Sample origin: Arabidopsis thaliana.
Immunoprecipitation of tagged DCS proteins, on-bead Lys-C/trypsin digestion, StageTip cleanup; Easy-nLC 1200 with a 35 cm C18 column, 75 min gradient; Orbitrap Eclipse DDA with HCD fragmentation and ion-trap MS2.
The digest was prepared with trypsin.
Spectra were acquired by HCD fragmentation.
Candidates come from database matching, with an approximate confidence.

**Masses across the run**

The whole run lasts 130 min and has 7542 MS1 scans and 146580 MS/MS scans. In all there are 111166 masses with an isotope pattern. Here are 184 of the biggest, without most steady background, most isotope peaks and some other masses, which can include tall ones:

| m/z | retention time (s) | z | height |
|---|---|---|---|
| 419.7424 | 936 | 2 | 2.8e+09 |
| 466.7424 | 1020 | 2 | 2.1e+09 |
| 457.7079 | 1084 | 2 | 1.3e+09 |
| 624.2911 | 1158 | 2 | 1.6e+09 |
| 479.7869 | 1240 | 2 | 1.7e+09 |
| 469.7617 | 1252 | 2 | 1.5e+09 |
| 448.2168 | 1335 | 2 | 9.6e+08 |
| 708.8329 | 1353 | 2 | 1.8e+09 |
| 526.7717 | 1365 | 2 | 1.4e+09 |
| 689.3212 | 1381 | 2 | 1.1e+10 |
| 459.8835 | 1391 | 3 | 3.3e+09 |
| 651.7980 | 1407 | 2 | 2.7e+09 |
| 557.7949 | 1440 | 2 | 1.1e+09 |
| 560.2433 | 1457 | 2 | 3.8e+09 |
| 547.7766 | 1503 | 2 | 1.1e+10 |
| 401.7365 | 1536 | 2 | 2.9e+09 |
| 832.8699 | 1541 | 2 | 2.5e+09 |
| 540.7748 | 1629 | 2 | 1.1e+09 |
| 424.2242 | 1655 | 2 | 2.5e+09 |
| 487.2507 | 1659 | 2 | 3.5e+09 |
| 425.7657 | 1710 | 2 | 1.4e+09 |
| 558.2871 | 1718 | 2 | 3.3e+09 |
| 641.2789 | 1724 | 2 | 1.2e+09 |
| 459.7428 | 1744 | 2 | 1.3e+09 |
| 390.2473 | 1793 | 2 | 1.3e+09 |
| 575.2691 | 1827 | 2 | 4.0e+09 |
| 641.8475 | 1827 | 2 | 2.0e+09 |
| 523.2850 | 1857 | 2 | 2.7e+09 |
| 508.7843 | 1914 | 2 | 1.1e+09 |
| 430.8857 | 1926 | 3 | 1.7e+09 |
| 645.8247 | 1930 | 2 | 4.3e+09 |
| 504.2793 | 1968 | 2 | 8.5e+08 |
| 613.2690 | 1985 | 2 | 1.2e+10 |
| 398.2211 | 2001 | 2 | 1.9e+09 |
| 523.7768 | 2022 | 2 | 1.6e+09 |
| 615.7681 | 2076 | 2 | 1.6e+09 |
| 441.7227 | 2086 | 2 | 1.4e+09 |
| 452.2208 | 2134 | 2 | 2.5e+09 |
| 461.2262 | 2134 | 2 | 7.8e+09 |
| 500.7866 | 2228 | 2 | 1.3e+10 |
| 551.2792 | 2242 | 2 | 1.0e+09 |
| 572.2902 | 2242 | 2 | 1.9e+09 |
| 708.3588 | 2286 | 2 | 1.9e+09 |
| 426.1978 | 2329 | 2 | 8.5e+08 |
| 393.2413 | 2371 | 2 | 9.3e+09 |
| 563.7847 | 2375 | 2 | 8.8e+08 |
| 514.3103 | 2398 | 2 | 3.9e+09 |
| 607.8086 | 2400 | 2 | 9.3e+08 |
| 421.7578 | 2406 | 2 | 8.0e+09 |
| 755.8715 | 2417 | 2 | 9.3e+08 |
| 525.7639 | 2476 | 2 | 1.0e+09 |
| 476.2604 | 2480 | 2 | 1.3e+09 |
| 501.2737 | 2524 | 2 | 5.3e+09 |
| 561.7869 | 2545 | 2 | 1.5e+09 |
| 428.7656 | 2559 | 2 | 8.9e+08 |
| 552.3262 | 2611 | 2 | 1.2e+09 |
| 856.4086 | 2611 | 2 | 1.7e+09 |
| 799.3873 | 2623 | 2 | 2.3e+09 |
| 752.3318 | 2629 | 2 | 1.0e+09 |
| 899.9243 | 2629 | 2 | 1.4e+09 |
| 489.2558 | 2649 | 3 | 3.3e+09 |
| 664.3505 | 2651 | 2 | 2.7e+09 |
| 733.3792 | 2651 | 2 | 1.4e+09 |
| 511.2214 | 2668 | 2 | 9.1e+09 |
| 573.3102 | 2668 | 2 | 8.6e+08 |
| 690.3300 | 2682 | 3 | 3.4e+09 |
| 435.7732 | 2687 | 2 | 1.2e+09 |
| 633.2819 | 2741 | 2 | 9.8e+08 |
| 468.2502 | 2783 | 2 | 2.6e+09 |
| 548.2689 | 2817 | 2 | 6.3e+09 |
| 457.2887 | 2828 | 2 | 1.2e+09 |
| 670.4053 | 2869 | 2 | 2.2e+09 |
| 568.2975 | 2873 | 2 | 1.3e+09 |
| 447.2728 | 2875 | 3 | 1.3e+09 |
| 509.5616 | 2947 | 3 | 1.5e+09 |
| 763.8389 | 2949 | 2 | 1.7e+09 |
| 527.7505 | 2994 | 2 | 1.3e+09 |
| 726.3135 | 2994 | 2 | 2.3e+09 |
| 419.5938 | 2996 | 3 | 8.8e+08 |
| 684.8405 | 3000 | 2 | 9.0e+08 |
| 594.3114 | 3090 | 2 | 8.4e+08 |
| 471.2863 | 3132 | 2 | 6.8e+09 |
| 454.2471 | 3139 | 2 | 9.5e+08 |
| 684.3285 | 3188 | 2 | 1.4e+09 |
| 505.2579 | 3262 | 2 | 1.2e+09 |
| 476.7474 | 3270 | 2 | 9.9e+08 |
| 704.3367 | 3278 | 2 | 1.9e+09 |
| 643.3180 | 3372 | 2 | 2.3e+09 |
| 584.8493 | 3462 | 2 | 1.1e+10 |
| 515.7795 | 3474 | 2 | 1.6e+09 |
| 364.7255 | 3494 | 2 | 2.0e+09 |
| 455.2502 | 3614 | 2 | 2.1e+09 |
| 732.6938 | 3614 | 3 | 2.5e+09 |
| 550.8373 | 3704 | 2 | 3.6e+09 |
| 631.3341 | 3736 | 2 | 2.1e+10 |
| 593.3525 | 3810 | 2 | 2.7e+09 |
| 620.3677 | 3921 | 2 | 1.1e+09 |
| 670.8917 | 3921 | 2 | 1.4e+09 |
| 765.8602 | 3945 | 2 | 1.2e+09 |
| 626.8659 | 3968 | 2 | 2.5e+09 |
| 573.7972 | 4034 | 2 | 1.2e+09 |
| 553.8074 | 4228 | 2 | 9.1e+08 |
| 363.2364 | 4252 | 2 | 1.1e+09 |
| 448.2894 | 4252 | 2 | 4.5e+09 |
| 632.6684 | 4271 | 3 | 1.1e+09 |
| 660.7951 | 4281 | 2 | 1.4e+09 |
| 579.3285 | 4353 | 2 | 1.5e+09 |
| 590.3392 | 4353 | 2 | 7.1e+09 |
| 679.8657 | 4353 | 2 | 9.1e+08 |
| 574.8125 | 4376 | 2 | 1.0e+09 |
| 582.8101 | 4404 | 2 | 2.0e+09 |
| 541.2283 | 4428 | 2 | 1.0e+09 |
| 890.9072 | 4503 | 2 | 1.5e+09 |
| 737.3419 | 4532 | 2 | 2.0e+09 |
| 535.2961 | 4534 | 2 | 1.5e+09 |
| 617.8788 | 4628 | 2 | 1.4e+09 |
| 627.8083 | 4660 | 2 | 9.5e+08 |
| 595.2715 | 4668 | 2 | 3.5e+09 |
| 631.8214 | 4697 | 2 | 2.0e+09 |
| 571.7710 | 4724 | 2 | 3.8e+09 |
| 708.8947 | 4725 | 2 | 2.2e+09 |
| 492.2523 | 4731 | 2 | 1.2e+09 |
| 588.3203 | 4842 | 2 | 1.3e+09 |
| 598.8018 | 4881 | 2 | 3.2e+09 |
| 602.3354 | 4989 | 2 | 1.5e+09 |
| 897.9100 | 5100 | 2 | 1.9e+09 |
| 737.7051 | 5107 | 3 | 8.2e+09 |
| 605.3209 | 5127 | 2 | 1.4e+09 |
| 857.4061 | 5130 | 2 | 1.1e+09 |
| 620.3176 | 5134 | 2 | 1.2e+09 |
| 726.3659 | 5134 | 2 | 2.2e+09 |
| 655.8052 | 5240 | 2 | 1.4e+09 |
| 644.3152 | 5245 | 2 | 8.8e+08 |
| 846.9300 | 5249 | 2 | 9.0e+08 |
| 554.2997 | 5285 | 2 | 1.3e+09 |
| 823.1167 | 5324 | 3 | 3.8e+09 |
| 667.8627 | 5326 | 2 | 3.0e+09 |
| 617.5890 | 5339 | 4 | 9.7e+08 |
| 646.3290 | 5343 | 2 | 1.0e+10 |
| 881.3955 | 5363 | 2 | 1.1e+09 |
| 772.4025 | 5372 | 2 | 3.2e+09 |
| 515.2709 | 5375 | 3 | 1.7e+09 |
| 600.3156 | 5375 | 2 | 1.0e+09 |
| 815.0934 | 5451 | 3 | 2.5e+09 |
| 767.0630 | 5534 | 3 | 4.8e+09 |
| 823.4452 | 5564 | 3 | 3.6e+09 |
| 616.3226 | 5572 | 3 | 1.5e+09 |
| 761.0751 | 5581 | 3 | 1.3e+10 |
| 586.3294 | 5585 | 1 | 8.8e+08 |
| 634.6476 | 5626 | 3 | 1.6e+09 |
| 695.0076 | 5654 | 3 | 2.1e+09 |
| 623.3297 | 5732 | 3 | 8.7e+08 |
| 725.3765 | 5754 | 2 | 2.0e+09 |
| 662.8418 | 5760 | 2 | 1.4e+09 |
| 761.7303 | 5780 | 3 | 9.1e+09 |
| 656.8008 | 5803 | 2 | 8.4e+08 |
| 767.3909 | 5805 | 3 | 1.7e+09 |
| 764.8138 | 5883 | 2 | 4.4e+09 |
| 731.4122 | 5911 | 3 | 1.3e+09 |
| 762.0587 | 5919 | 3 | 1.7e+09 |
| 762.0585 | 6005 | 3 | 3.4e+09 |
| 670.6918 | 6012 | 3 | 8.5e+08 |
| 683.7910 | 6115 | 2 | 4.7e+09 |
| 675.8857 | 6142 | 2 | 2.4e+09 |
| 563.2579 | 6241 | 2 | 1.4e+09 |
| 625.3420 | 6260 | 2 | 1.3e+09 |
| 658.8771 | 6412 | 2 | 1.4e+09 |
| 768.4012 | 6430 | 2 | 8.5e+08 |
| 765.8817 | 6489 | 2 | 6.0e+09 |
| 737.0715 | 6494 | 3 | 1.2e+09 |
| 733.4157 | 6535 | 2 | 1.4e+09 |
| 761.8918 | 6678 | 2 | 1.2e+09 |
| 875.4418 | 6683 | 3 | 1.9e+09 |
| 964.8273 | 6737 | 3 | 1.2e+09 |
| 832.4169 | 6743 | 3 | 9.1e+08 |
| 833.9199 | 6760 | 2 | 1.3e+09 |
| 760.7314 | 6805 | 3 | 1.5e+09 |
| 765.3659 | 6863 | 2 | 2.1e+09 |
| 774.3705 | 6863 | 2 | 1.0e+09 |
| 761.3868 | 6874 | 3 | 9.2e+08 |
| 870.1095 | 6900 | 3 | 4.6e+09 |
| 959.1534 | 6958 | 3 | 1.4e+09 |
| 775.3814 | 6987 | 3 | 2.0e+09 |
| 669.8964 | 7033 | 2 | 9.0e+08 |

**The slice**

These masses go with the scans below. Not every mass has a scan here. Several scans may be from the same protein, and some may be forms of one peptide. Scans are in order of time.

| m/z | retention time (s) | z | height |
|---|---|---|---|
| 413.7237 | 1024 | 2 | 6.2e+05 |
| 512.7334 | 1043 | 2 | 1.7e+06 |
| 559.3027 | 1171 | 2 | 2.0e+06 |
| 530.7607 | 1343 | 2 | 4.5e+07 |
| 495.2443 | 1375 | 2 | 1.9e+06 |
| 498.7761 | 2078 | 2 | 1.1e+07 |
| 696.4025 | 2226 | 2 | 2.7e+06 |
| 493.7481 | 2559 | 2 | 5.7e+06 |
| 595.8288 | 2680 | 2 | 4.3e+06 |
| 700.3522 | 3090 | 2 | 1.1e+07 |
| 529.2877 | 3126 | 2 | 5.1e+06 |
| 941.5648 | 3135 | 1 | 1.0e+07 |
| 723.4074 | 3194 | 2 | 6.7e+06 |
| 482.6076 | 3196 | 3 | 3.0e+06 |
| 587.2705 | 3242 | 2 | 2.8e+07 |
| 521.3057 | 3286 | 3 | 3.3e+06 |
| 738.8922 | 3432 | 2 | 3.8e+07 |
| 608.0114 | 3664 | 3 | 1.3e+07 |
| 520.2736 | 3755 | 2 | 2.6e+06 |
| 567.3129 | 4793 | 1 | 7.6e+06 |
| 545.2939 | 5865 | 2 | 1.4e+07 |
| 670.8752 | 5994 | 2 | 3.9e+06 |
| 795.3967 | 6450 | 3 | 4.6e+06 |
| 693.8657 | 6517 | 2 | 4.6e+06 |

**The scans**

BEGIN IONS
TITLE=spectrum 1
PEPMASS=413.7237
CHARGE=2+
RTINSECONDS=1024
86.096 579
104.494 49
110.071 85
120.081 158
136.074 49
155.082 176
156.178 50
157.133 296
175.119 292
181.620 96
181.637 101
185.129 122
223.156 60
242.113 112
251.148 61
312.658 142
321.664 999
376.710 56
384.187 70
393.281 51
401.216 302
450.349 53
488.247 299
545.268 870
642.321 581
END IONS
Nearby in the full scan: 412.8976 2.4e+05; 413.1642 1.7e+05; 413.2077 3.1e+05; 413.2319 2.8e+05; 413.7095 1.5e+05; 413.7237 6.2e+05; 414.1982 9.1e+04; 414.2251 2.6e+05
ID: IAPGSPER
P(correct): 0.99
What each peak is: {"86.10": "imm L/I", "155.08": "int PG", "157.13": "a(2)", "175.12": "y(1)", "185.13": "b(2)", "242.11": "int PGS", "312.66": "y(6)-H2O++", "321.66": "y(6)++", "384.19": "y(3)-NH3", "401.22": "y(3)", "488.25": "y(4)", "545.27": "y(5)", "642.32": "y(6)"}

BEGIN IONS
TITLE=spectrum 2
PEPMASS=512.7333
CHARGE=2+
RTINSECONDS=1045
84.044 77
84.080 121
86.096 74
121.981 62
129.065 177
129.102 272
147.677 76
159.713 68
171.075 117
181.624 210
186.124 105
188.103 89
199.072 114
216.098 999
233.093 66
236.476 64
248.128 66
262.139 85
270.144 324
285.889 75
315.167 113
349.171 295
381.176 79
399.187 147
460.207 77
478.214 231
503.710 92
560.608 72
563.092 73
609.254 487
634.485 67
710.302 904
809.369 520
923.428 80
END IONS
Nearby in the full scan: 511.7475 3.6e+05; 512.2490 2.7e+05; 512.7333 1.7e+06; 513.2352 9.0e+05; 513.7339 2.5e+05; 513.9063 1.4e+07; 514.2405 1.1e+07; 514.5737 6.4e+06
ID: TNVTMESDK
P(correct): 0.99
What each peak is: {"84.04": "imm E-H2O", "84.08": "imm K-NH3", "129.10": "y(1)-H2O", "188.10": "a(2)", "199.07": "b(2)-NH3", "216.10": "b(2)", "233.09": "int TM", "262.14": "y(2)", "315.17": "b(3)", "349.17": "y(3)", "399.19": "b(4)-NH3", "460.21": "y(4)-H2O", "478.21": "y(4)", "609.25": "y(5)", "710.30": "y(6)", "809.37": "y(7)"}

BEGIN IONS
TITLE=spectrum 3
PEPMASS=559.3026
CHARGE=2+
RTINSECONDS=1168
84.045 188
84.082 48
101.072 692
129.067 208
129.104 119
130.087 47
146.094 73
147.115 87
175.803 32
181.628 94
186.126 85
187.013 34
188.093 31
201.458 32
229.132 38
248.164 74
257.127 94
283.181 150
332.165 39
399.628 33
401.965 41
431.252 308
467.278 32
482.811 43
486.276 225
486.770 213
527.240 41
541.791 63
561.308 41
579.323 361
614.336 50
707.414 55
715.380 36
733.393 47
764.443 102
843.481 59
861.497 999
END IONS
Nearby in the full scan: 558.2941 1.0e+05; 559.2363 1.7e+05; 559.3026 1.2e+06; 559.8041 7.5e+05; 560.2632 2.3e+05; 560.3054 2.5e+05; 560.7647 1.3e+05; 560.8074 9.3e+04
ID: GAQPGKPSFTK
P(correct): 0.99
What each peak is: {"84.05": "imm Q-NH3", "84.08": "imm K-NH3", "101.07": "a(2)", "129.07": "b(2)", "129.10": "y(1)-H2O", "130.09": "y(1)-NH3", "147.12": "y(1)", "186.13": "int GK", "229.13": "a(3)", "248.16": "y(2)", "257.13": "b(3)", "283.18": "int PGK", "332.17": "int PSF", "431.25": "y(8)++", "486.28": "y(9)-H2O++", "486.77": "y(9)-NH3++", "561.31": "y(5)-H2O", "579.32": "y(5)", "614.34": "int PGKPSF", "707.41": "y(6)", "764.44": "y(7)", "843.48": "y(8)-H2O", "861.50": "y(8)"}

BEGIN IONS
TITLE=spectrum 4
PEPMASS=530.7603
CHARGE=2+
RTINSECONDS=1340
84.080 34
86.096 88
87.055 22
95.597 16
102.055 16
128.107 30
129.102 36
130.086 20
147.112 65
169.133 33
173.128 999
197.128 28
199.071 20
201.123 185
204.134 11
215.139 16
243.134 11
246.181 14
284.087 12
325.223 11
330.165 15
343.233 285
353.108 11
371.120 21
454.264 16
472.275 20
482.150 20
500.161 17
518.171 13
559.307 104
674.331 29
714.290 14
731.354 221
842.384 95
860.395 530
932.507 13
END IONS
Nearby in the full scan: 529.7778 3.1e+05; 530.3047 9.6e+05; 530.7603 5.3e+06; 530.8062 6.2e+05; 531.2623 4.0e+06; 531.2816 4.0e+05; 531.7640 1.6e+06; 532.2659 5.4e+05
ID: SIEGDSEPVK
P(correct): 0.99
What each peak is: {"84.08": "imm K-NH3", "86.10": "imm L/I", "102.06": "imm E", "129.10": "y(1)-H2O", "130.09": "y(1)-NH3", "147.11": "y(1)", "169.13": "int PV-CO", "173.13": "a(2)", "197.13": "int PV", "201.12": "b(2)", "215.14": "int IE-CO", "243.13": "int IE", "246.18": "y(2)", "325.22": "y(3)-H2O", "330.17": "b(3)", "343.23": "y(3)", "454.26": "y(4)-H2O", "472.28": "y(4)", "559.31": "y(5)", "674.33": "y(6)", "731.35": "y(7)", "842.38": "y(8)-H2O", "860.40": "y(8)"}

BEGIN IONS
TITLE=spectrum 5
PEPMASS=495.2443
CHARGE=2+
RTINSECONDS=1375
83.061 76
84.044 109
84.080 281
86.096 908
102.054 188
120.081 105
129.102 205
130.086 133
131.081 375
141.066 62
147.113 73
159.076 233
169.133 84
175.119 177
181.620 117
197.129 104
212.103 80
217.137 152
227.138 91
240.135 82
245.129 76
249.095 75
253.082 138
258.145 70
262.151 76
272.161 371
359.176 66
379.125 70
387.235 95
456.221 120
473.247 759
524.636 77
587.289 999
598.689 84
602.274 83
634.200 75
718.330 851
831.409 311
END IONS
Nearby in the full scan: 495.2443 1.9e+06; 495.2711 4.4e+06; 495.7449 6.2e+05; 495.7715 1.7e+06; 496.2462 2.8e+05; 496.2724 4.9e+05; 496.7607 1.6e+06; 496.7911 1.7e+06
ID: SALMNPNSR
P(correct): 0.99
What each peak is: {"86.10": "imm L/I", "131.08": "a(2)", "141.07": "b(2)-H2O", "159.08": "b(2)", "175.12": "y(1)", "212.10": "int NP", "262.15": "y(2)", "272.16": "b(3)", "359.18": "int LMN", "456.22": "y(4)-NH3", "473.25": "y(4)", "587.29": "y(5)", "718.33": "y(6)", "831.41": "y(7)"}

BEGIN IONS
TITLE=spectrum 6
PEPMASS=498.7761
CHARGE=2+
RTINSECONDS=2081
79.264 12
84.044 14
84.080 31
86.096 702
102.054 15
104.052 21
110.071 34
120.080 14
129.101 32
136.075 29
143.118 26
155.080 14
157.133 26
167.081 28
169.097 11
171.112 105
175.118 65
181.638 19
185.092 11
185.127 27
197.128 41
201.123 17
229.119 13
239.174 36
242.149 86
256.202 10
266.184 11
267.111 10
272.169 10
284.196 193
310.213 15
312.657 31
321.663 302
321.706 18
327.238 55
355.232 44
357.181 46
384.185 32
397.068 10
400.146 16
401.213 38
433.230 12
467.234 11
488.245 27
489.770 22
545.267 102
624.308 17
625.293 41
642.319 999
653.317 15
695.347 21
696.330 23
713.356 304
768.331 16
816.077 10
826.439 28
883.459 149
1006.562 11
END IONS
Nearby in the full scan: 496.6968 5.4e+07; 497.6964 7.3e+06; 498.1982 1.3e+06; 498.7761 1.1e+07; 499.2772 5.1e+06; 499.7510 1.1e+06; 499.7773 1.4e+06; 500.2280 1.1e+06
Relative to scan 1, this peptide measures about 170.10 Da heavier. The peaks in common include that scan's y(1), y(3), y(4), y(5), y(6) and y(6)++. Moved by the same mass: scan 1's b(2) to 355.23 (b(4) here).
ID: IGIAPGSPER
P(correct): 0.99
What each peak is: {"84.04": "imm E-H2O", "86.10": "imm L/I", "102.05": "imm E", "143.12": "a(2)", "155.08": "int PG", "157.13": "int IA-CO", "167.08": "int SP-H2O", "169.10": "int AP", "171.11": "b(2)", "175.12": "y(1)", "185.09": "int SP", "185.13": "int IA", "242.15": "int GIA", "256.20": "a(3)", "266.18": "b(3)-H2O", "284.20": "b(3)", "312.66": "y(6)-H2O++", "321.66": "y(6)++", "327.24": "a(4)", "355.23": "b(4)", "357.18": "y(7)++", "384.19": "y(3)-NH3", "401.21": "y(3)", "433.23": "y(9)-H2O++", "488.25": "y(4)", "489.77": "precursor-H2O++", "545.27": "y(5)", "624.31": "y(6)-H2O", "625.29": "y(6)-NH3", "642.32": "y(6)", "695.35": "y(7)-H2O", "696.33": "y(7)-NH3", "713.36": "y(7)", "826.44": "y(8)", "883.46": "y(9)"}

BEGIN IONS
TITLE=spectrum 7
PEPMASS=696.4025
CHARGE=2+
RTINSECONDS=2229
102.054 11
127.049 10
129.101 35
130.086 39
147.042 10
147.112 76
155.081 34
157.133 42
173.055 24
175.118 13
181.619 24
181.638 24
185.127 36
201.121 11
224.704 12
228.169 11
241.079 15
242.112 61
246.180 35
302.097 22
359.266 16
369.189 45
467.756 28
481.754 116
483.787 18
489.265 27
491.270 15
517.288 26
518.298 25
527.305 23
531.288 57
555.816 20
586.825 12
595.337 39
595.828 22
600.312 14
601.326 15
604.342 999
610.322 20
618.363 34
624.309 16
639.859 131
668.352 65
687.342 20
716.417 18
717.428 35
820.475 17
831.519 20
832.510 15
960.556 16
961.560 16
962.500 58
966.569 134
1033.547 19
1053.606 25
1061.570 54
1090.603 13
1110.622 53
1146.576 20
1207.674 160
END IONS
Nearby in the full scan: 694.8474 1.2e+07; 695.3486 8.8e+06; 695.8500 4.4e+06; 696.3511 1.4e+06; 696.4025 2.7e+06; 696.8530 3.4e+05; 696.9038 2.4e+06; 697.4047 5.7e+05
Relative to scan 1, the neutral mass is about 565.36 Da heavier. The peaks in common include that scan's b(2). Moved by the same mass, divided by the ion's charge: scan 1's y(3) to 966.57 (y(8) here), y(4) to 1053.61 (y(9) here), y(5) to 1110.62 (y(10) here), y(6) to 1207.67 (y(11) here), y(6)++ to 604.34 (y(11)++ here).
ID: IAPGSPERPQLVK
P(correct): 0.99
What each peak is: {"102.05": "imm E", "129.10": "y(1)-H2O", "130.09": "y(1)-NH3", "147.11": "y(1)", "155.08": "int PG", "157.13": "a(2)", "185.13": "b(2)", "228.17": "y(2)-H2O", "242.11": "int PGS", "246.18": "y(2)", "359.27": "y(3)", "483.79": "y(8)++", "518.30": "y(9)-H2O++", "527.31": "y(9)++", "555.82": "y(10)++", "595.34": "y(11)-H2O++", "595.83": "y(11)-NH3++", "604.34": "y(11)++", "624.31": "int PGSPER", "639.86": "y(12)++", "966.57": "y(8)", "1033.55": "b(10)", "1053.61": "y(9)", "1110.62": "y(10)", "1207.67": "y(11)"}

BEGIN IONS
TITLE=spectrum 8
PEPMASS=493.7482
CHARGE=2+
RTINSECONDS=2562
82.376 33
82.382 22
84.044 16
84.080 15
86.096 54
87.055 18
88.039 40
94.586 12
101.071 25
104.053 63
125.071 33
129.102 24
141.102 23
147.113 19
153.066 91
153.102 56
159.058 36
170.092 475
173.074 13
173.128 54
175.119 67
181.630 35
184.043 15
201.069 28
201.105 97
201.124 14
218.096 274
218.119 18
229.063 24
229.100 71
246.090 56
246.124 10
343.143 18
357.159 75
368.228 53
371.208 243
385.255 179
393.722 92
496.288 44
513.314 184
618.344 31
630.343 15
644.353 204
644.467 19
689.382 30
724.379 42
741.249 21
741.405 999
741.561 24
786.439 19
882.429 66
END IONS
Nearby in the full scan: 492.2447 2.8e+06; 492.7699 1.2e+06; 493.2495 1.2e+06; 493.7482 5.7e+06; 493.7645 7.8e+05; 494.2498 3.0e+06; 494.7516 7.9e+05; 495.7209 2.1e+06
ID: NMPMQPLR
P(correct): 0.99
What each peak is: {"84.04": "imm Q-NH3", "86.10": "imm L/I", "87.06": "a(1)", "101.07": "imm Q", "104.05": "imm M", "175.12": "y(1)", "201.11": "int MP-CO", "218.10": "a(2)", "229.06": "b(2)-NH3", "229.10": "int MP", "246.09": "b(2)", "343.14": "b(3)", "357.16": "int PMQ", "368.23": "y(3)-NH3", "371.21": "y(6)++", "385.26": "y(3)", "496.29": "y(4)-NH3", "513.31": "y(4)", "644.35": "y(5)", "724.38": "y(6)-NH3", "741.41": "y(6)"}

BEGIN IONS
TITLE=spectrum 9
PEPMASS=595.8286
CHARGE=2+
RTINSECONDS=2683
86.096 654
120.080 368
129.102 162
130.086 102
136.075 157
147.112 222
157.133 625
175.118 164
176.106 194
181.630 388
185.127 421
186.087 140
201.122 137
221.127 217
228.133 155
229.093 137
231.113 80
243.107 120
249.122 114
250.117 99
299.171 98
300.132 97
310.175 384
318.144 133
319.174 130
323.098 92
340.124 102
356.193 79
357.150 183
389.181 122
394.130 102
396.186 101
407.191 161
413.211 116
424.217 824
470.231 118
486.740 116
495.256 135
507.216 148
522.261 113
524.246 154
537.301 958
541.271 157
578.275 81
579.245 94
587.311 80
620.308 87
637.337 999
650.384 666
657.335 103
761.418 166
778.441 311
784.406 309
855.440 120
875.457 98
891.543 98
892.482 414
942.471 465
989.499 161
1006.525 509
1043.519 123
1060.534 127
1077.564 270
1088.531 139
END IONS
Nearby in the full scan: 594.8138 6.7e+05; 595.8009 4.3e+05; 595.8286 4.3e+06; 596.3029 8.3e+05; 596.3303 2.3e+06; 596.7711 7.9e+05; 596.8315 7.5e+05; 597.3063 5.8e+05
ID: LANNQIINYK
P(correct): 0.99
What each peak is: {"86.10": "imm L/I", "129.10": "y(1)-H2O", "130.09": "y(1)-NH3", "136.08": "imm Y", "147.11": "y(1)", "157.13": "a(2)", "185.13": "b(2)", "186.09": "int AN", "228.13": "int IN", "229.09": "int NN", "243.11": "int NQ", "299.17": "b(3)", "310.18": "y(2)", "356.19": "int NQI", "357.15": "int NNQ", "396.19": "b(4)-NH3", "407.19": "y(3)-NH3", "413.21": "b(4)", "424.22": "y(3)", "470.23": "int NNQI", "495.26": "y(8)-NH3++", "524.25": "b(5)-NH3", "537.30": "y(4)", "541.27": "b(5)", "587.31": "precursor-NH3++", "650.38": "y(5)", "761.42": "y(6)-NH3", "778.44": "y(6)", "875.46": "y(7)-NH3", "892.48": "y(7)", "989.50": "y(8)-NH3", "1006.53": "y(8)", "1060.53": "y(9)-NH3", "1077.56": "y(9)"}

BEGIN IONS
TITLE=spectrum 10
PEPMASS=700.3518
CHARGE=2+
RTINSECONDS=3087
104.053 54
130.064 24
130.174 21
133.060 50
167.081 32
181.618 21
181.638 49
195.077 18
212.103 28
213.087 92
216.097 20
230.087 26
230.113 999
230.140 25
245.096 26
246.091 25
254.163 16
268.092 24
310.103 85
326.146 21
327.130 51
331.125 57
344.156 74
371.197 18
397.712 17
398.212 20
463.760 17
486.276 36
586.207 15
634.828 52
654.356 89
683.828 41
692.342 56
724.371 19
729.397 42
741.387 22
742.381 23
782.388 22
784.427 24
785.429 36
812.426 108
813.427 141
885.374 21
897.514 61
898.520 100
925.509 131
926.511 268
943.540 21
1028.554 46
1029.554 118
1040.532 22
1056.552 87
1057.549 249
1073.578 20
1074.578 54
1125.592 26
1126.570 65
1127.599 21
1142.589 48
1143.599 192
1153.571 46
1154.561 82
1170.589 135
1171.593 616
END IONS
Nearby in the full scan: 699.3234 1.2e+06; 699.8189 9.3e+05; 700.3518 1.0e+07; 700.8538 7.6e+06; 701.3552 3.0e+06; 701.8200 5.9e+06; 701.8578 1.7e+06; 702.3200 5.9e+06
ID: RPITADSALMNPN
P(correct): 0.99
What each peak is: {"104.05": "imm M", "133.06": "y(1)", "212.10": "y(2)-H2O", "213.09": "y(2)-NH3", "230.11": "y(2)", "254.16": "b(2)", "326.15": "y(3)-H2O", "327.13": "y(3)-NH3", "344.16": "y(3)", "371.20": "b(7)++", "397.71": "b(8)-H2O++", "654.36": "b(6)", "741.39": "b(7)", "784.43": "a(8)", "812.43": "b(8)", "897.51": "a(9)", "925.51": "b(9)", "1028.55": "a(10)", "1056.55": "b(10)", "1153.57": "b(11)-NH3", "1170.59": "b(11)"}

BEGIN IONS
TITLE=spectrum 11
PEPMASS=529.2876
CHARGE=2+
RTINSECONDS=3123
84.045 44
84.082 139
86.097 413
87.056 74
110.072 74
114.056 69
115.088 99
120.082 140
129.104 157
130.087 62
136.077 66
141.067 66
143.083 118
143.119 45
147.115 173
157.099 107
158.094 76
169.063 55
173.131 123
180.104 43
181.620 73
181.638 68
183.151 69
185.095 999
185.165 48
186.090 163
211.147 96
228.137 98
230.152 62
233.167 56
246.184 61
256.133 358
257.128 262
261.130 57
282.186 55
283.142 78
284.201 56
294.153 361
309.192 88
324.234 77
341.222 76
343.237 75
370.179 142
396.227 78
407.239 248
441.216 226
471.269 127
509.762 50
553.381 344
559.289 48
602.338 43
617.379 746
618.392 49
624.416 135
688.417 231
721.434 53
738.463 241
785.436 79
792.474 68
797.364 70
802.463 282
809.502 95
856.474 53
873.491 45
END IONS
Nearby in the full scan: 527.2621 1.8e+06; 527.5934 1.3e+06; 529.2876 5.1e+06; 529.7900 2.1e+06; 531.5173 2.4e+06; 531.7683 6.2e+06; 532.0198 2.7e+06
ID: [Acetyl]-AAANAPIIM[Oxidation]K
P(correct): 0.99
What each peak is: {"84.08": "imm K-NH3", "86.10": "imm L/I", "87.06": "imm N", "114.06": "b(1)", "115.09": "int AA-CO", "129.10": "y(1)-H2O", "130.09": "y(1)-NH3", "143.08": "int AA", "147.12": "y(1)", "157.10": "a(2)", "158.09": "int AN-CO", "183.15": "int PI-CO", "185.10": "b(2)", "186.09": "int AN", "211.15": "int PI", "228.14": "a(3)", "230.15": "y(2)-CH4SO", "256.13": "b(3)", "257.13": "int AAN", "261.13": "int IM[Oxidation]", "282.19": "int API", "283.14": "int NAP", "294.15": "y(2)", "309.19": "y(5)++", "324.23": "int PII", "343.24": "y(3)-CH4SO", "370.18": "b(4)", "407.24": "y(3)", "441.22": "b(5)", "471.27": "int PIIM[Oxidation]", "553.38": "y(5)-CH4SO", "617.38": "y(5)", "624.42": "y(6)-CH4SO", "688.42": "y(6)", "738.46": "y(7)-CH4SO", "785.44": "y(7)-NH3", "802.46": "y(7)", "809.50": "y(8)-CH4SO", "856.47": "y(8)-NH3", "873.49": "y(8)"}

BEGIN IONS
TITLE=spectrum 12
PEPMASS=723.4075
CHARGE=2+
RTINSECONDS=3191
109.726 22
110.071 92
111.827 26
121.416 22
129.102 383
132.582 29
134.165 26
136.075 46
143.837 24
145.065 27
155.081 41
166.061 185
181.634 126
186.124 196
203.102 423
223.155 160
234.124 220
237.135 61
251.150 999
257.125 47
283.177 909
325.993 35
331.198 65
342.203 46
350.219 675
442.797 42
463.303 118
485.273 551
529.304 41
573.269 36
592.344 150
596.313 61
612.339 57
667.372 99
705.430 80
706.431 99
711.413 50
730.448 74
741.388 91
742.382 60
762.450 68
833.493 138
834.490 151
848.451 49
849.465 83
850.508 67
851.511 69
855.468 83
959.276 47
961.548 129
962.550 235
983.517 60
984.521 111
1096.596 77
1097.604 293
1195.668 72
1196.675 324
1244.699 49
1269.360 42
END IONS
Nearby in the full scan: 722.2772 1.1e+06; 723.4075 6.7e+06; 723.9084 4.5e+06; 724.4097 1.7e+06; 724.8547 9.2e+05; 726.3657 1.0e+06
ID: LHVIELGAQPGKPS
P(correct): 0.99
What each peak is: {"110.07": "imm H", "155.08": "int PG", "186.12": "int GK", "203.10": "y(2)", "223.16": "a(2)", "237.14": "int HV", "251.15": "b(2)", "257.13": "int GAQ", "283.18": "int PGK", "331.20": "y(3)", "342.20": "int VIE", "350.22": "b(3)", "463.30": "b(4)", "485.27": "y(5)", "592.34": "b(5)", "705.43": "b(6)", "741.39": "y(8)", "762.45": "b(7)", "833.49": "b(8)", "961.55": "b(9)", "983.52": "y(10)", "1096.60": "y(11)", "1097.60": "b(11)-H2O", "1195.67": "y(12)"}

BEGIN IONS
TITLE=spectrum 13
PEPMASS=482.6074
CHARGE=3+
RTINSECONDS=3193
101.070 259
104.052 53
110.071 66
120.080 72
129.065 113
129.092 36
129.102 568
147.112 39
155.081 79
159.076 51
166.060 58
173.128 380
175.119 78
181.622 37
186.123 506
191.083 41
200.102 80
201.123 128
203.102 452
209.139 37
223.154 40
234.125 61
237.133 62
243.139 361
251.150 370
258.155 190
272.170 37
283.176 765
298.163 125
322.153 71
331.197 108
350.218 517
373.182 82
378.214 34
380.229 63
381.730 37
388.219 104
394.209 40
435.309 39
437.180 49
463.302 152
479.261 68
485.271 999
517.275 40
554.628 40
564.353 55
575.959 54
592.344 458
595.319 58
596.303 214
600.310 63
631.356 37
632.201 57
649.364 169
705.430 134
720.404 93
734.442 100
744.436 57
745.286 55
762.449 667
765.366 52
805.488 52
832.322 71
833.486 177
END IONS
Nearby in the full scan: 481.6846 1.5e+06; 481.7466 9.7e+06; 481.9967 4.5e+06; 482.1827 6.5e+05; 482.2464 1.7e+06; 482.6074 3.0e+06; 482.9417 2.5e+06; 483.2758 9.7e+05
Same neutral mass as scan 12, at another charge and at about the same time. The peaks in common include scan 12's b(4), b(5), b(6), b(7), b(8), y(2), y(3) and y(5).
ID: LHVIELGAQPGKPS
P(correct): 0.99
What each peak is: {"101.07": "imm Q", "110.07": "imm H", "129.07": "int GA", "155.08": "int PG", "186.12": "int GK", "200.10": "int AQ", "203.10": "y(2)", "209.14": "int HV-CO", "223.15": "a(2)", "237.13": "int HV", "243.14": "y(5)++", "251.15": "b(2)", "283.18": "int PGK", "298.16": "y(6)-H2O++", "331.20": "y(3)", "350.22": "b(3)", "380.23": "int PGKP", "381.73": "b(7)++", "388.22": "y(4)", "435.31": "a(4)", "463.30": "b(4)", "479.26": "int HVIE", "485.27": "y(5)", "564.35": "a(5)", "592.34": "b(5)", "595.32": "y(6)-H2O", "596.30": "y(6)-NH3", "705.43": "b(6)", "744.44": "b(7)-H2O", "762.45": "b(7)", "805.49": "a(8)", "833.49": "b(8)"}

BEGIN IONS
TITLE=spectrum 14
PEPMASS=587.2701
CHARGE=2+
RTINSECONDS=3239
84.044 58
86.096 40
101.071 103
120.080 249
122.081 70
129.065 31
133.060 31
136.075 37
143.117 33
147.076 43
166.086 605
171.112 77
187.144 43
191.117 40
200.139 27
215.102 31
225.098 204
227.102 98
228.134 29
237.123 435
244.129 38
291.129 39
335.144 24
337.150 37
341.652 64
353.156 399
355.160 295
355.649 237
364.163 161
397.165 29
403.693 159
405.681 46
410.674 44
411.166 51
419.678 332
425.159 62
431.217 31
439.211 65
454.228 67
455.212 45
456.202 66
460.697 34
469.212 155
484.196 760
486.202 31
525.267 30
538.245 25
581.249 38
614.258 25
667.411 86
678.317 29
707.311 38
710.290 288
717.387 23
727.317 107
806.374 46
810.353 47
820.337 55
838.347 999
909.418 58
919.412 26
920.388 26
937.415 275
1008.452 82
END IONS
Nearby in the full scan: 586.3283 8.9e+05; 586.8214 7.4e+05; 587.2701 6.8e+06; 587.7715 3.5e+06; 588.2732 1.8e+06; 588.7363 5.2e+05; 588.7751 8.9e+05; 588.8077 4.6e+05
ID: SHQMPEQVAF
P(correct): 0.99
What each peak is: {"84.04": "imm E-H2O", "101.07": "imm Q", "120.08": "imm F", "143.12": "int VA-CO", "166.09": "y(1)", "171.11": "int VA", "200.14": "int QV-CO", "225.10": "b(2)", "227.10": "int PE", "228.13": "int QV", "237.12": "y(2)", "291.13": "b(5)++", "335.14": "b(3)-H2O", "337.15": "int PEQ-H2O", "353.16": "b(3)", "355.16": "int PEQ", "355.65": "b(6)++", "397.17": "int HQM", "410.67": "b(7)-H2O++", "411.17": "b(7)-NH3++", "419.68": "b(7)++", "454.23": "int PEQV", "456.20": "a(4)", "460.70": "b(8)-NH3++", "469.21": "b(8)++", "484.20": "b(4)", "486.20": "int QMPE", "525.27": "int PEQVA", "581.25": "b(5)", "710.29": "b(6)", "810.35": "a(7)", "820.34": "b(7)-H2O", "838.35": "b(7)", "909.42": "a(8)", "919.41": "b(8)-H2O", "920.39": "b(8)-NH3", "937.42": "b(8)", "1008.45": "b(9)"}

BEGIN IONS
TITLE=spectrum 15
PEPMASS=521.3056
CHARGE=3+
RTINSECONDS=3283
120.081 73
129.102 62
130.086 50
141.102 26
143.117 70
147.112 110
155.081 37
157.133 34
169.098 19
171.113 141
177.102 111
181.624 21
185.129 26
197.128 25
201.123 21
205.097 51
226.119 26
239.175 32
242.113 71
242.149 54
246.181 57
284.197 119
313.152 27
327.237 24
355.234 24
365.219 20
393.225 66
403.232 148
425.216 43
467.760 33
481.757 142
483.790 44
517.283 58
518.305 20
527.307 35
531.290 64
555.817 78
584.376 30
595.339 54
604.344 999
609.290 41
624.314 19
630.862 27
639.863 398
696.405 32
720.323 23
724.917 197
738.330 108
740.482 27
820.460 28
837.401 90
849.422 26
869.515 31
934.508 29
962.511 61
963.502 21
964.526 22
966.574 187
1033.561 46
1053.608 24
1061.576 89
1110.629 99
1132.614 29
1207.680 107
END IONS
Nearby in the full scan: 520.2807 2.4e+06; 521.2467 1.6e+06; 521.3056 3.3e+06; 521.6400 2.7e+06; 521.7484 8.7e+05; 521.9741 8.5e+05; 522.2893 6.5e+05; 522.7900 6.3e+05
Against scan 7, the neutral mass is about 170.10 Da heavier. The peaks in common include that scan's y(8)++, y(9), y(9)++, y(10), y(10)++, y(11), y(11)++ and y(12)++. Moved by the same mass: that scan's b(2) to 355.23 (b(4) here).
ID: IGIAPGSPERPQLVK
P(correct): 0.99
What each peak is: {"129.10": "y(1)-H2O", "130.09": "y(1)-NH3", "141.10": "int AP-CO", "143.12": "a(2)", "147.11": "y(1)", "155.08": "int PG", "157.13": "int IA-CO", "169.10": "int AP", "171.11": "b(2)", "185.13": "int IA", "226.12": "int PQ", "242.11": "int PGS", "242.15": "int QL", "246.18": "y(2)", "284.20": "b(3)", "313.15": "int APGS", "327.24": "a(4)", "355.23": "b(4)", "483.79": "y(8)++", "518.31": "y(9)-H2O++", "527.31": "y(9)++", "555.82": "y(10)++", "584.38": "y(5)", "595.34": "y(11)-H2O++", "604.34": "y(11)++", "624.31": "int PGSPER", "630.86": "y(12)-H2O++", "639.86": "y(12)++", "696.41": "y(13)++", "724.92": "y(14)++", "740.48": "y(6)", "869.52": "y(7)", "966.57": "y(8)", "1053.61": "y(9)", "1110.63": "y(10)", "1207.68": "y(11)"}

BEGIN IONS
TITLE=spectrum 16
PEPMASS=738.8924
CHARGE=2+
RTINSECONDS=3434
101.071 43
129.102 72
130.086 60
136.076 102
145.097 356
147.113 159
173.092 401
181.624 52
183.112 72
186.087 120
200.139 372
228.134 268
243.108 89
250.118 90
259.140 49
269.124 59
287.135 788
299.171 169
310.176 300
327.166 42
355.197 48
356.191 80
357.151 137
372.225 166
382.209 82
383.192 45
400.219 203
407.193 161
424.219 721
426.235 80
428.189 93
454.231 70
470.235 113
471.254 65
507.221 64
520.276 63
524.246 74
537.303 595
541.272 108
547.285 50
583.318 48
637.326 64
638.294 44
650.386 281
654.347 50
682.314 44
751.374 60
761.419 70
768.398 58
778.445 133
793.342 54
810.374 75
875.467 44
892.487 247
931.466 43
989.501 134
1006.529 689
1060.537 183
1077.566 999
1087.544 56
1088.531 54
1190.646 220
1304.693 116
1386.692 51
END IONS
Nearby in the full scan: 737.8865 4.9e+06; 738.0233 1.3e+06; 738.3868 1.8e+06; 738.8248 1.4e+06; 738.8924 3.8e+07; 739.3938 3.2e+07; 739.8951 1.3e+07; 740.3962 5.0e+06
Compared with scan 9, this peptide measures about 286.13 Da heavier. The peaks in common include scan 9's y(2), y(3), y(4), y(5), y(6), y(7), y(8) and y(9). Moved by the same mass: scan 9's b(2) to 471.25 (b(5) here).
ID: TANLANNQIINYK
P(correct): 0.99
What each peak is: {"101.07": "imm Q", "129.10": "y(1)-H2O", "130.09": "y(1)-NH3", "136.08": "imm Y", "145.10": "a(2)", "147.11": "y(1)", "173.09": "b(2)", "186.09": "int AN", "200.14": "int NL-CO", "228.13": "int NL", "243.11": "int NQ", "259.14": "a(3)", "269.12": "b(3)-H2O", "287.14": "b(3)", "299.17": "int ANL", "310.18": "y(2)", "356.19": "int NQI", "357.15": "int NNQ", "372.23": "a(4)", "382.21": "b(4)-H2O", "383.19": "b(4)-NH3", "400.22": "b(4)", "407.19": "y(3)-NH3", "424.22": "y(3)", "428.19": "int ANNQ", "454.23": "b(5)-NH3", "470.24": "int NNQI", "471.25": "b(5)", "520.28": "y(4)-NH3", "537.30": "y(4)", "650.39": "y(5)", "682.31": "b(7)-NH3", "761.42": "y(6)-NH3", "778.45": "y(6)", "810.37": "b(8)-NH3", "875.47": "y(7)-NH3", "892.49": "y(7)", "989.50": "y(8)-NH3", "1006.53": "y(8)", "1060.54": "y(9)-NH3", "1077.57": "y(9)", "1190.65": "y(10)", "1304.69": "y(11)"}

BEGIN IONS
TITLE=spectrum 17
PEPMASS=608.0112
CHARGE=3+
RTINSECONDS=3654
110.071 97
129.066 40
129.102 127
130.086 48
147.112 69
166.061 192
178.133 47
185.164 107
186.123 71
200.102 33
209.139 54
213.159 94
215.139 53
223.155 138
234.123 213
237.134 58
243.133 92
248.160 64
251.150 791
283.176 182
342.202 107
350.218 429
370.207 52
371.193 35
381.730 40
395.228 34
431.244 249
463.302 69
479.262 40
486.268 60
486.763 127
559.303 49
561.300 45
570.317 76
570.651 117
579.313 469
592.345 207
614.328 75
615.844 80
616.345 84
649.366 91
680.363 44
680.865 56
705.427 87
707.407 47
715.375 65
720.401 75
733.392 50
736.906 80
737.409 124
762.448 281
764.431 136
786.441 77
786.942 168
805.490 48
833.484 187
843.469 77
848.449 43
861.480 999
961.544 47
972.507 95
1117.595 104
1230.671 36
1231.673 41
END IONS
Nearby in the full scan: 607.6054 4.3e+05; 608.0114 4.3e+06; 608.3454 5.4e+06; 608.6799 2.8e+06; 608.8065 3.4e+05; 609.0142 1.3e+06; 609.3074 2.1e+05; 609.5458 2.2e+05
Against scan 12, the neutral mass is about 376.21 Da heavier. Shared peaks include that scan's b(2), b(3), b(4), b(5), b(6), b(7), b(8) and b(9). Shifted by that mass: that scan's y(2) to 579.31 (y(5) here), y(3) to 707.41 (y(6) here), y(5) to 861.48 (y(8) here), y(8) to 1117.60 (y(11) here).
ID: LHVIELGAQPGKPSFTK
P(correct): 0.99
What each peak is: {"110.07": "imm H", "129.07": "int GA", "129.10": "y(1)-H2O", "130.09": "y(1)-NH3", "147.11": "y(1)", "185.16": "int VI-CO", "186.12": "int GK", "200.10": "int AQ", "209.14": "int HV-CO", "213.16": "int VI", "215.14": "int IE-CO", "223.16": "a(2)", "237.13": "int HV", "243.13": "int IE", "248.16": "y(2)", "251.15": "b(2)", "283.18": "int PGK", "342.20": "int VIE", "350.22": "b(3)", "370.21": "int LGAQ", "371.19": "int ELGA", "381.73": "b(7)++", "395.23": "y(3)", "431.24": "y(8)++", "463.30": "b(4)", "479.26": "int HVIE", "486.27": "y(9)-H2O++", "486.76": "y(9)-NH3++", "559.30": "y(11)++", "561.30": "y(5)-H2O", "570.32": "y(16)+++", "570.65": "y(16)+++ isotope", "579.31": "y(5)", "592.35": "b(5)", "614.33": "int PGKPSF", "615.84": "y(12)++", "616.35": "y(12)++ isotope", "680.36": "y(13)++", "680.87": "y(13)++ isotope", "705.43": "b(6)", "707.41": "y(6)", "736.91": "y(14)++", "737.41": "y(14)++ isotope", "762.45": "b(7)", "764.43": "y(7)", "786.44": "y(15)++", "805.49": "a(8)", "833.48": "b(8)", "843.47": "y(8)-H2O", "861.48": "y(8)", "961.54": "b(9)", "972.51": "y(9)-NH3", "1117.60": "y(11)", "1230.67": "y(12)", "1231.67": "y(12) isotope"}

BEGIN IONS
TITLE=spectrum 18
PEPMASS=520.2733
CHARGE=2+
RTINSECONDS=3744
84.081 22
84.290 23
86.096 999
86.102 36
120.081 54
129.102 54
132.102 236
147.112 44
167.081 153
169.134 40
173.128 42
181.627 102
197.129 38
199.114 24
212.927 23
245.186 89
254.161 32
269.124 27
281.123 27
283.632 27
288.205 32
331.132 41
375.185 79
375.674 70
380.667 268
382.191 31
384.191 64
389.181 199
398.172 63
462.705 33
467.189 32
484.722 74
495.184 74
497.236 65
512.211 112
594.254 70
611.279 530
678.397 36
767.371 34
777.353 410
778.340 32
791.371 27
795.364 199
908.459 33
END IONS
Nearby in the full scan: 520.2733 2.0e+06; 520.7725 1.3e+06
ID: VPGNENPSIL
P(correct): 0.99
What each peak is: {"86.10": "imm L/I", "132.10": "y(1)", "169.13": "a(2)", "197.13": "b(2)", "245.19": "y(2)", "269.12": "int PGN", "497.24": "b(5)", "512.21": "int PGNEN", "594.25": "b(6)-NH3", "611.28": "b(6)", "767.37": "a(8)", "777.35": "b(8)-H2O", "778.34": "b(8)-NH3", "795.36": "b(8)"}

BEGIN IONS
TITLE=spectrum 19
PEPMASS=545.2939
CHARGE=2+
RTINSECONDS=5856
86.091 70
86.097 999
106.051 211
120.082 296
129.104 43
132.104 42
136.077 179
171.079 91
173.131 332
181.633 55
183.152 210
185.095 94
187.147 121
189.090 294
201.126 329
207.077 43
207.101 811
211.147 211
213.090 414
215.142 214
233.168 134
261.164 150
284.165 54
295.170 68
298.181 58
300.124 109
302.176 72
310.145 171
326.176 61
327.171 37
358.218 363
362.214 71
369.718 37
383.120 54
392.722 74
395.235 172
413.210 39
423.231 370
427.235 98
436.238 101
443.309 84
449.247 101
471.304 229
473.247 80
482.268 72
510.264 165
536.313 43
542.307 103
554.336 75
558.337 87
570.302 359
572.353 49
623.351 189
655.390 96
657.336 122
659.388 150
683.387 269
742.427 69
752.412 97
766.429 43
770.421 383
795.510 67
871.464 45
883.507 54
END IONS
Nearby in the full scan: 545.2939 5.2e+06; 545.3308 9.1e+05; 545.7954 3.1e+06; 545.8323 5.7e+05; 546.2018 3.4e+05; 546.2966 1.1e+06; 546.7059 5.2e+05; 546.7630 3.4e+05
ID: ISPDPIFLTS
P(correct): 0.99
What each peak is: {"86.10": "imm L/I", "106.05": "y(1)", "120.08": "imm F", "173.13": "a(2)", "183.15": "int PI-CO", "185.10": "int SP", "187.15": "int LT-CO", "189.09": "y(2)-H2O", "201.13": "b(2)", "207.10": "y(2)", "211.15": "int PI", "213.09": "int PD", "215.14": "int LT", "233.17": "int IF-CO", "261.16": "int IF", "298.18": "b(3)", "300.12": "int SPD", "302.18": "y(3)-H2O", "310.15": "int PDP", "326.18": "int DPI", "358.22": "int PIF", "362.21": "int FLT", "413.21": "b(4)", "423.23": "int PDPI", "449.25": "y(4)-H2O", "471.30": "int PIFL", "473.25": "int DPIF", "482.27": "a(5)", "510.26": "b(5)", "570.30": "int PDPIF", "572.35": "int PIFLT", "623.35": "b(6)", "659.39": "y(6)-H2O", "683.39": "int PDPIFL", "742.43": "a(7)", "752.41": "b(7)-H2O", "770.42": "b(7)", "871.46": "y(8)-H2O", "883.51": "b(8)"}

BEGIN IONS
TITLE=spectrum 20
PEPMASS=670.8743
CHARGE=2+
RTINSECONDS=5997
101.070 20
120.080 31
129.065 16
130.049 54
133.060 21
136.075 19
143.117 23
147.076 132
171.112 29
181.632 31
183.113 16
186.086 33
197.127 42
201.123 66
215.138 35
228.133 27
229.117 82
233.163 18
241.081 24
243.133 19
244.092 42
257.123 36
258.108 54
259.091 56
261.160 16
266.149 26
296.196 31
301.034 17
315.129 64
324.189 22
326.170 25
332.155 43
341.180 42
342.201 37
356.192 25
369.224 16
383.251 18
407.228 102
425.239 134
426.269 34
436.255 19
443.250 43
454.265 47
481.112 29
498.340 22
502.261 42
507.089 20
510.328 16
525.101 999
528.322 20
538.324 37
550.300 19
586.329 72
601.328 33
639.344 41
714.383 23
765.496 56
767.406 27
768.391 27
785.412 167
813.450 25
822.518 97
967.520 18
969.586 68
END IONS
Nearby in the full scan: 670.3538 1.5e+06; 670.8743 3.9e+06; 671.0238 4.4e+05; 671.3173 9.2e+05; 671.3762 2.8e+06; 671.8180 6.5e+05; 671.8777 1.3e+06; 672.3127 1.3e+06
ID: EVLTLPSVGIGQQ
P(correct): 0.99
What each peak is: {"101.07": "imm Q", "129.07": "y(1)-H2O", "130.05": "y(1)-NH3", "147.08": "y(1)", "201.12": "a(2)", "228.13": "int GIG", "229.12": "b(2)", "257.12": "y(2)-H2O", "258.11": "y(2)-NH3", "315.13": "y(3)-NH3", "324.19": "b(3)-H2O", "332.16": "y(3)", "341.18": "int PSVG", "342.20": "b(3)", "356.19": "int GIGQ", "425.24": "b(4)-H2O", "443.25": "b(4)", "454.27": "int PSVGI", "502.26": "y(5)", "538.32": "b(5)-H2O", "601.33": "y(6)", "767.41": "y(8)-H2O", "768.39": "y(8)-NH3", "785.41": "y(8)"}

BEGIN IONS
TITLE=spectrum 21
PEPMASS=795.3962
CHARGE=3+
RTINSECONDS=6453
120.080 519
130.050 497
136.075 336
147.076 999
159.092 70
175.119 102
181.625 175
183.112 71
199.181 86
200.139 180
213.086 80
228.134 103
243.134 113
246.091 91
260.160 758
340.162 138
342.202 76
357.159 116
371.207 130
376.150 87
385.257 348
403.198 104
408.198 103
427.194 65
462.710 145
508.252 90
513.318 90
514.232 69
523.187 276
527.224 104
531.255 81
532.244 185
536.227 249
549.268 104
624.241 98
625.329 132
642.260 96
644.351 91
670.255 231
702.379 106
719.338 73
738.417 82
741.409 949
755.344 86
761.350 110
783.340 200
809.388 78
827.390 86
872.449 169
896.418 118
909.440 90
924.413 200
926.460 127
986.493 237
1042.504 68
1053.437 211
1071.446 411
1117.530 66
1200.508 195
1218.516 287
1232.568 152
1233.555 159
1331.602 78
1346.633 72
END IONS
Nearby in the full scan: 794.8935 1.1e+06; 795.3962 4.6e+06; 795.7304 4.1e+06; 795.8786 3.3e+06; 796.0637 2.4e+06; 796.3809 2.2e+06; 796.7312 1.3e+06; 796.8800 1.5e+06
Relative to scan 8, the neutral mass is about 1397.68 Da heavier. Recurring here: scan 8's y(1), y(3), y(4), y(5), y(6) and y(6)++.
ID: ETAPQNSVVIIDMNMPMQPLR
P(correct): 0.99
What each peak is: {"175.12": "y(1)", "213.09": "b(2)-H2O", "340.16": "int PQN", "342.20": "int IID", "357.16": "int PMQ", "371.21": "y(6)++", "385.26": "y(3)", "427.19": "int PQNS", "513.32": "y(4)", "625.33": "int PQNSVV", "644.35": "y(5)", "741.41": "y(6)", "809.39": "b(8)-H2O", "827.39": "b(8)", "872.45": "y(7)", "909.44": "b(9)-NH3", "926.46": "b(9)", "986.49": "y(8)", "1117.53": "y(9)", "1232.57": "y(10)"}

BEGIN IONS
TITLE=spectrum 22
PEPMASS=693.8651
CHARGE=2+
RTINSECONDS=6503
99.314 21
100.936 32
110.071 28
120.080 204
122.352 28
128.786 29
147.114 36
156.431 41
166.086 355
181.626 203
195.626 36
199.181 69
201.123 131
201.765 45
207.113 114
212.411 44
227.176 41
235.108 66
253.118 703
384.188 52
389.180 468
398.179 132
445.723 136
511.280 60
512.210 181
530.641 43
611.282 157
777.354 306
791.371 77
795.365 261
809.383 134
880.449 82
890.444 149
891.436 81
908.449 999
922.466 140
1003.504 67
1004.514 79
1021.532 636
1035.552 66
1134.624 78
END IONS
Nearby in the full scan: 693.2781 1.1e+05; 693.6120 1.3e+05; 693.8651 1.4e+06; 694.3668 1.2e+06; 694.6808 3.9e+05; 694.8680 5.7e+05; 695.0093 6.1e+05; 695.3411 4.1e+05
ID: VPGNENPSILISF
P(correct): 0.99
What each peak is: {"120.08": "imm F", "166.09": "y(1)", "199.18": "int IL-CO", "201.12": "int SI", "227.18": "int IL", "235.11": "y(2)-H2O", "253.12": "y(2)", "512.21": "int PGNEN", "611.28": "b(6)", "777.35": "b(8)-H2O", "795.37": "b(8)", "880.45": "a(9)", "890.44": "b(9)-H2O", "891.44": "b(9)-NH3", "908.45": "b(9)", "1004.51": "b(10)-NH3", "1021.53": "b(10)", "1134.62": "b(11)"}

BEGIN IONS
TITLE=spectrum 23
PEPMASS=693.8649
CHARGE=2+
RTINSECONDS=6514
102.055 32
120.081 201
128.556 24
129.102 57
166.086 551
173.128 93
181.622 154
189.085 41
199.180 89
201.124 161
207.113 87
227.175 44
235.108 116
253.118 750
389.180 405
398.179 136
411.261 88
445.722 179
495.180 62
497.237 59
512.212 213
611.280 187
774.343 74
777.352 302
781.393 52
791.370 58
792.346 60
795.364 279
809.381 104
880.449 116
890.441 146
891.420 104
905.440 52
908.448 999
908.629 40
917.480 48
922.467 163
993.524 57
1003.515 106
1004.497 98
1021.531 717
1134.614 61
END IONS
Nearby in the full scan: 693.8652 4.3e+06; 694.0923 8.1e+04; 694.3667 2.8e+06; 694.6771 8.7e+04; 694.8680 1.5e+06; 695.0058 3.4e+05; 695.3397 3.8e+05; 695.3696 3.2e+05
The same precursor as scan 22 and at about the same time. Shared peaks include scan 22's b(6), b(8), b(9), b(10), b(11), y(1) and y(2).
ID: VPGNENPSILISF
P(correct): 0.98
What each peak is: {"102.06": "imm E", "120.08": "imm F", "166.09": "y(1)", "173.13": "int SI-CO", "199.18": "int IL-CO", "201.12": "int SI", "227.18": "int IL", "235.11": "y(2)-H2O", "253.12": "y(2)", "411.26": "int PSIL", "497.24": "b(5)", "512.21": "int PGNEN", "611.28": "b(6)", "777.35": "b(8)-H2O", "795.36": "b(8)", "880.45": "a(9)", "890.44": "b(9)-H2O", "891.42": "b(9)-NH3", "908.45": "b(9)", "1003.52": "b(10)-H2O", "1004.50": "b(10)-NH3", "1021.53": "b(10)", "1134.61": "b(11)"}

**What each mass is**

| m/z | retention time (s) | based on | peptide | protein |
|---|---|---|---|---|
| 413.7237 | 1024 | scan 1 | IAPGSPER | CHC1 (or a close relative) |
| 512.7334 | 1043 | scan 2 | TNVTMESDK | CHC1 (or a close relative) |
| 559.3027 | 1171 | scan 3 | GAQPGKPSFTK | CHC1 (or a close relative) |
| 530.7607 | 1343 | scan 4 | SIEGDSEPVK | CHC1 (or a close relative) |
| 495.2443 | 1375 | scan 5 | SALMNPNSR | CHC1 |
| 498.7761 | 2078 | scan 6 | IGIAPGSPER | CHC1 (or a close relative) |
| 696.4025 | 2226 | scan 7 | IAPGSPERPQLVK | CHC1 |
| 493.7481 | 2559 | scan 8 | NMPMQPLR | CHC1 (or a close relative) |
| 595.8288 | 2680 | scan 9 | LANNQIINYK | CHC1 (or a close relative) |
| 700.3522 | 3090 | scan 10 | RPITADSALMNPN | CHC1 (or a close relative) |
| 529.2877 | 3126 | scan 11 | [Acetyl]-AAANAPIIM[Oxidation]K | CHC1 |
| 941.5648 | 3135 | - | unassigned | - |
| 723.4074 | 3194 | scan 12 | LHVIELGAQPGKPS | CHC1 (or a close relative) |
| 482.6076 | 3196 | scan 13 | LHVIELGAQPGKPS | CHC1 (or a close relative) |
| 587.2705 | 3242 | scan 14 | SHQMPEQVAF | CHC1 |
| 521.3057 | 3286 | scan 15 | IGIAPGSPERPQLVK | CHC1 |
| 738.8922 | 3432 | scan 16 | TANLANNQIINYK | CHC1 (or a close relative) |
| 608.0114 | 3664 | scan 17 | LHVIELGAQPGKPSFTK | CHC1 (or a close relative) |
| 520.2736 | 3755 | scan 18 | VPGNENPSIL | CHC1 (or a close relative) |
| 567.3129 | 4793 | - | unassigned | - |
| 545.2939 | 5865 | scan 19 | ISPDPIFLTS | CHC1 (or a close relative) |
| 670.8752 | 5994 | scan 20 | EVLTLPSVGIGQQ | CHC1 |
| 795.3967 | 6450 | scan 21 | ETAPQNSVVIIDMNMPMQPLR | CHC1 |
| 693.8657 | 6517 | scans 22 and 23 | VPGNENPSILISF | CHC1 (or a close relative) |

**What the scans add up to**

- Scans 1, 2, 3, 4, 5, 6, 7, 8, 9, 10, 11, 12, 13, 14, 15, 16, 17, 18, 19, 20, 21, 22 and 23: 21 peptides of Clathrin heavy chain 1 (CHC1, Q0WNJ6). These scans cover residues 2-24, 29-37, 43-78, 107-116, 137-146, 151-163, 174-188, 216-228, 242-258 and 311-320 of its 1705 residues. 14 of the peptides could also come from a close relative.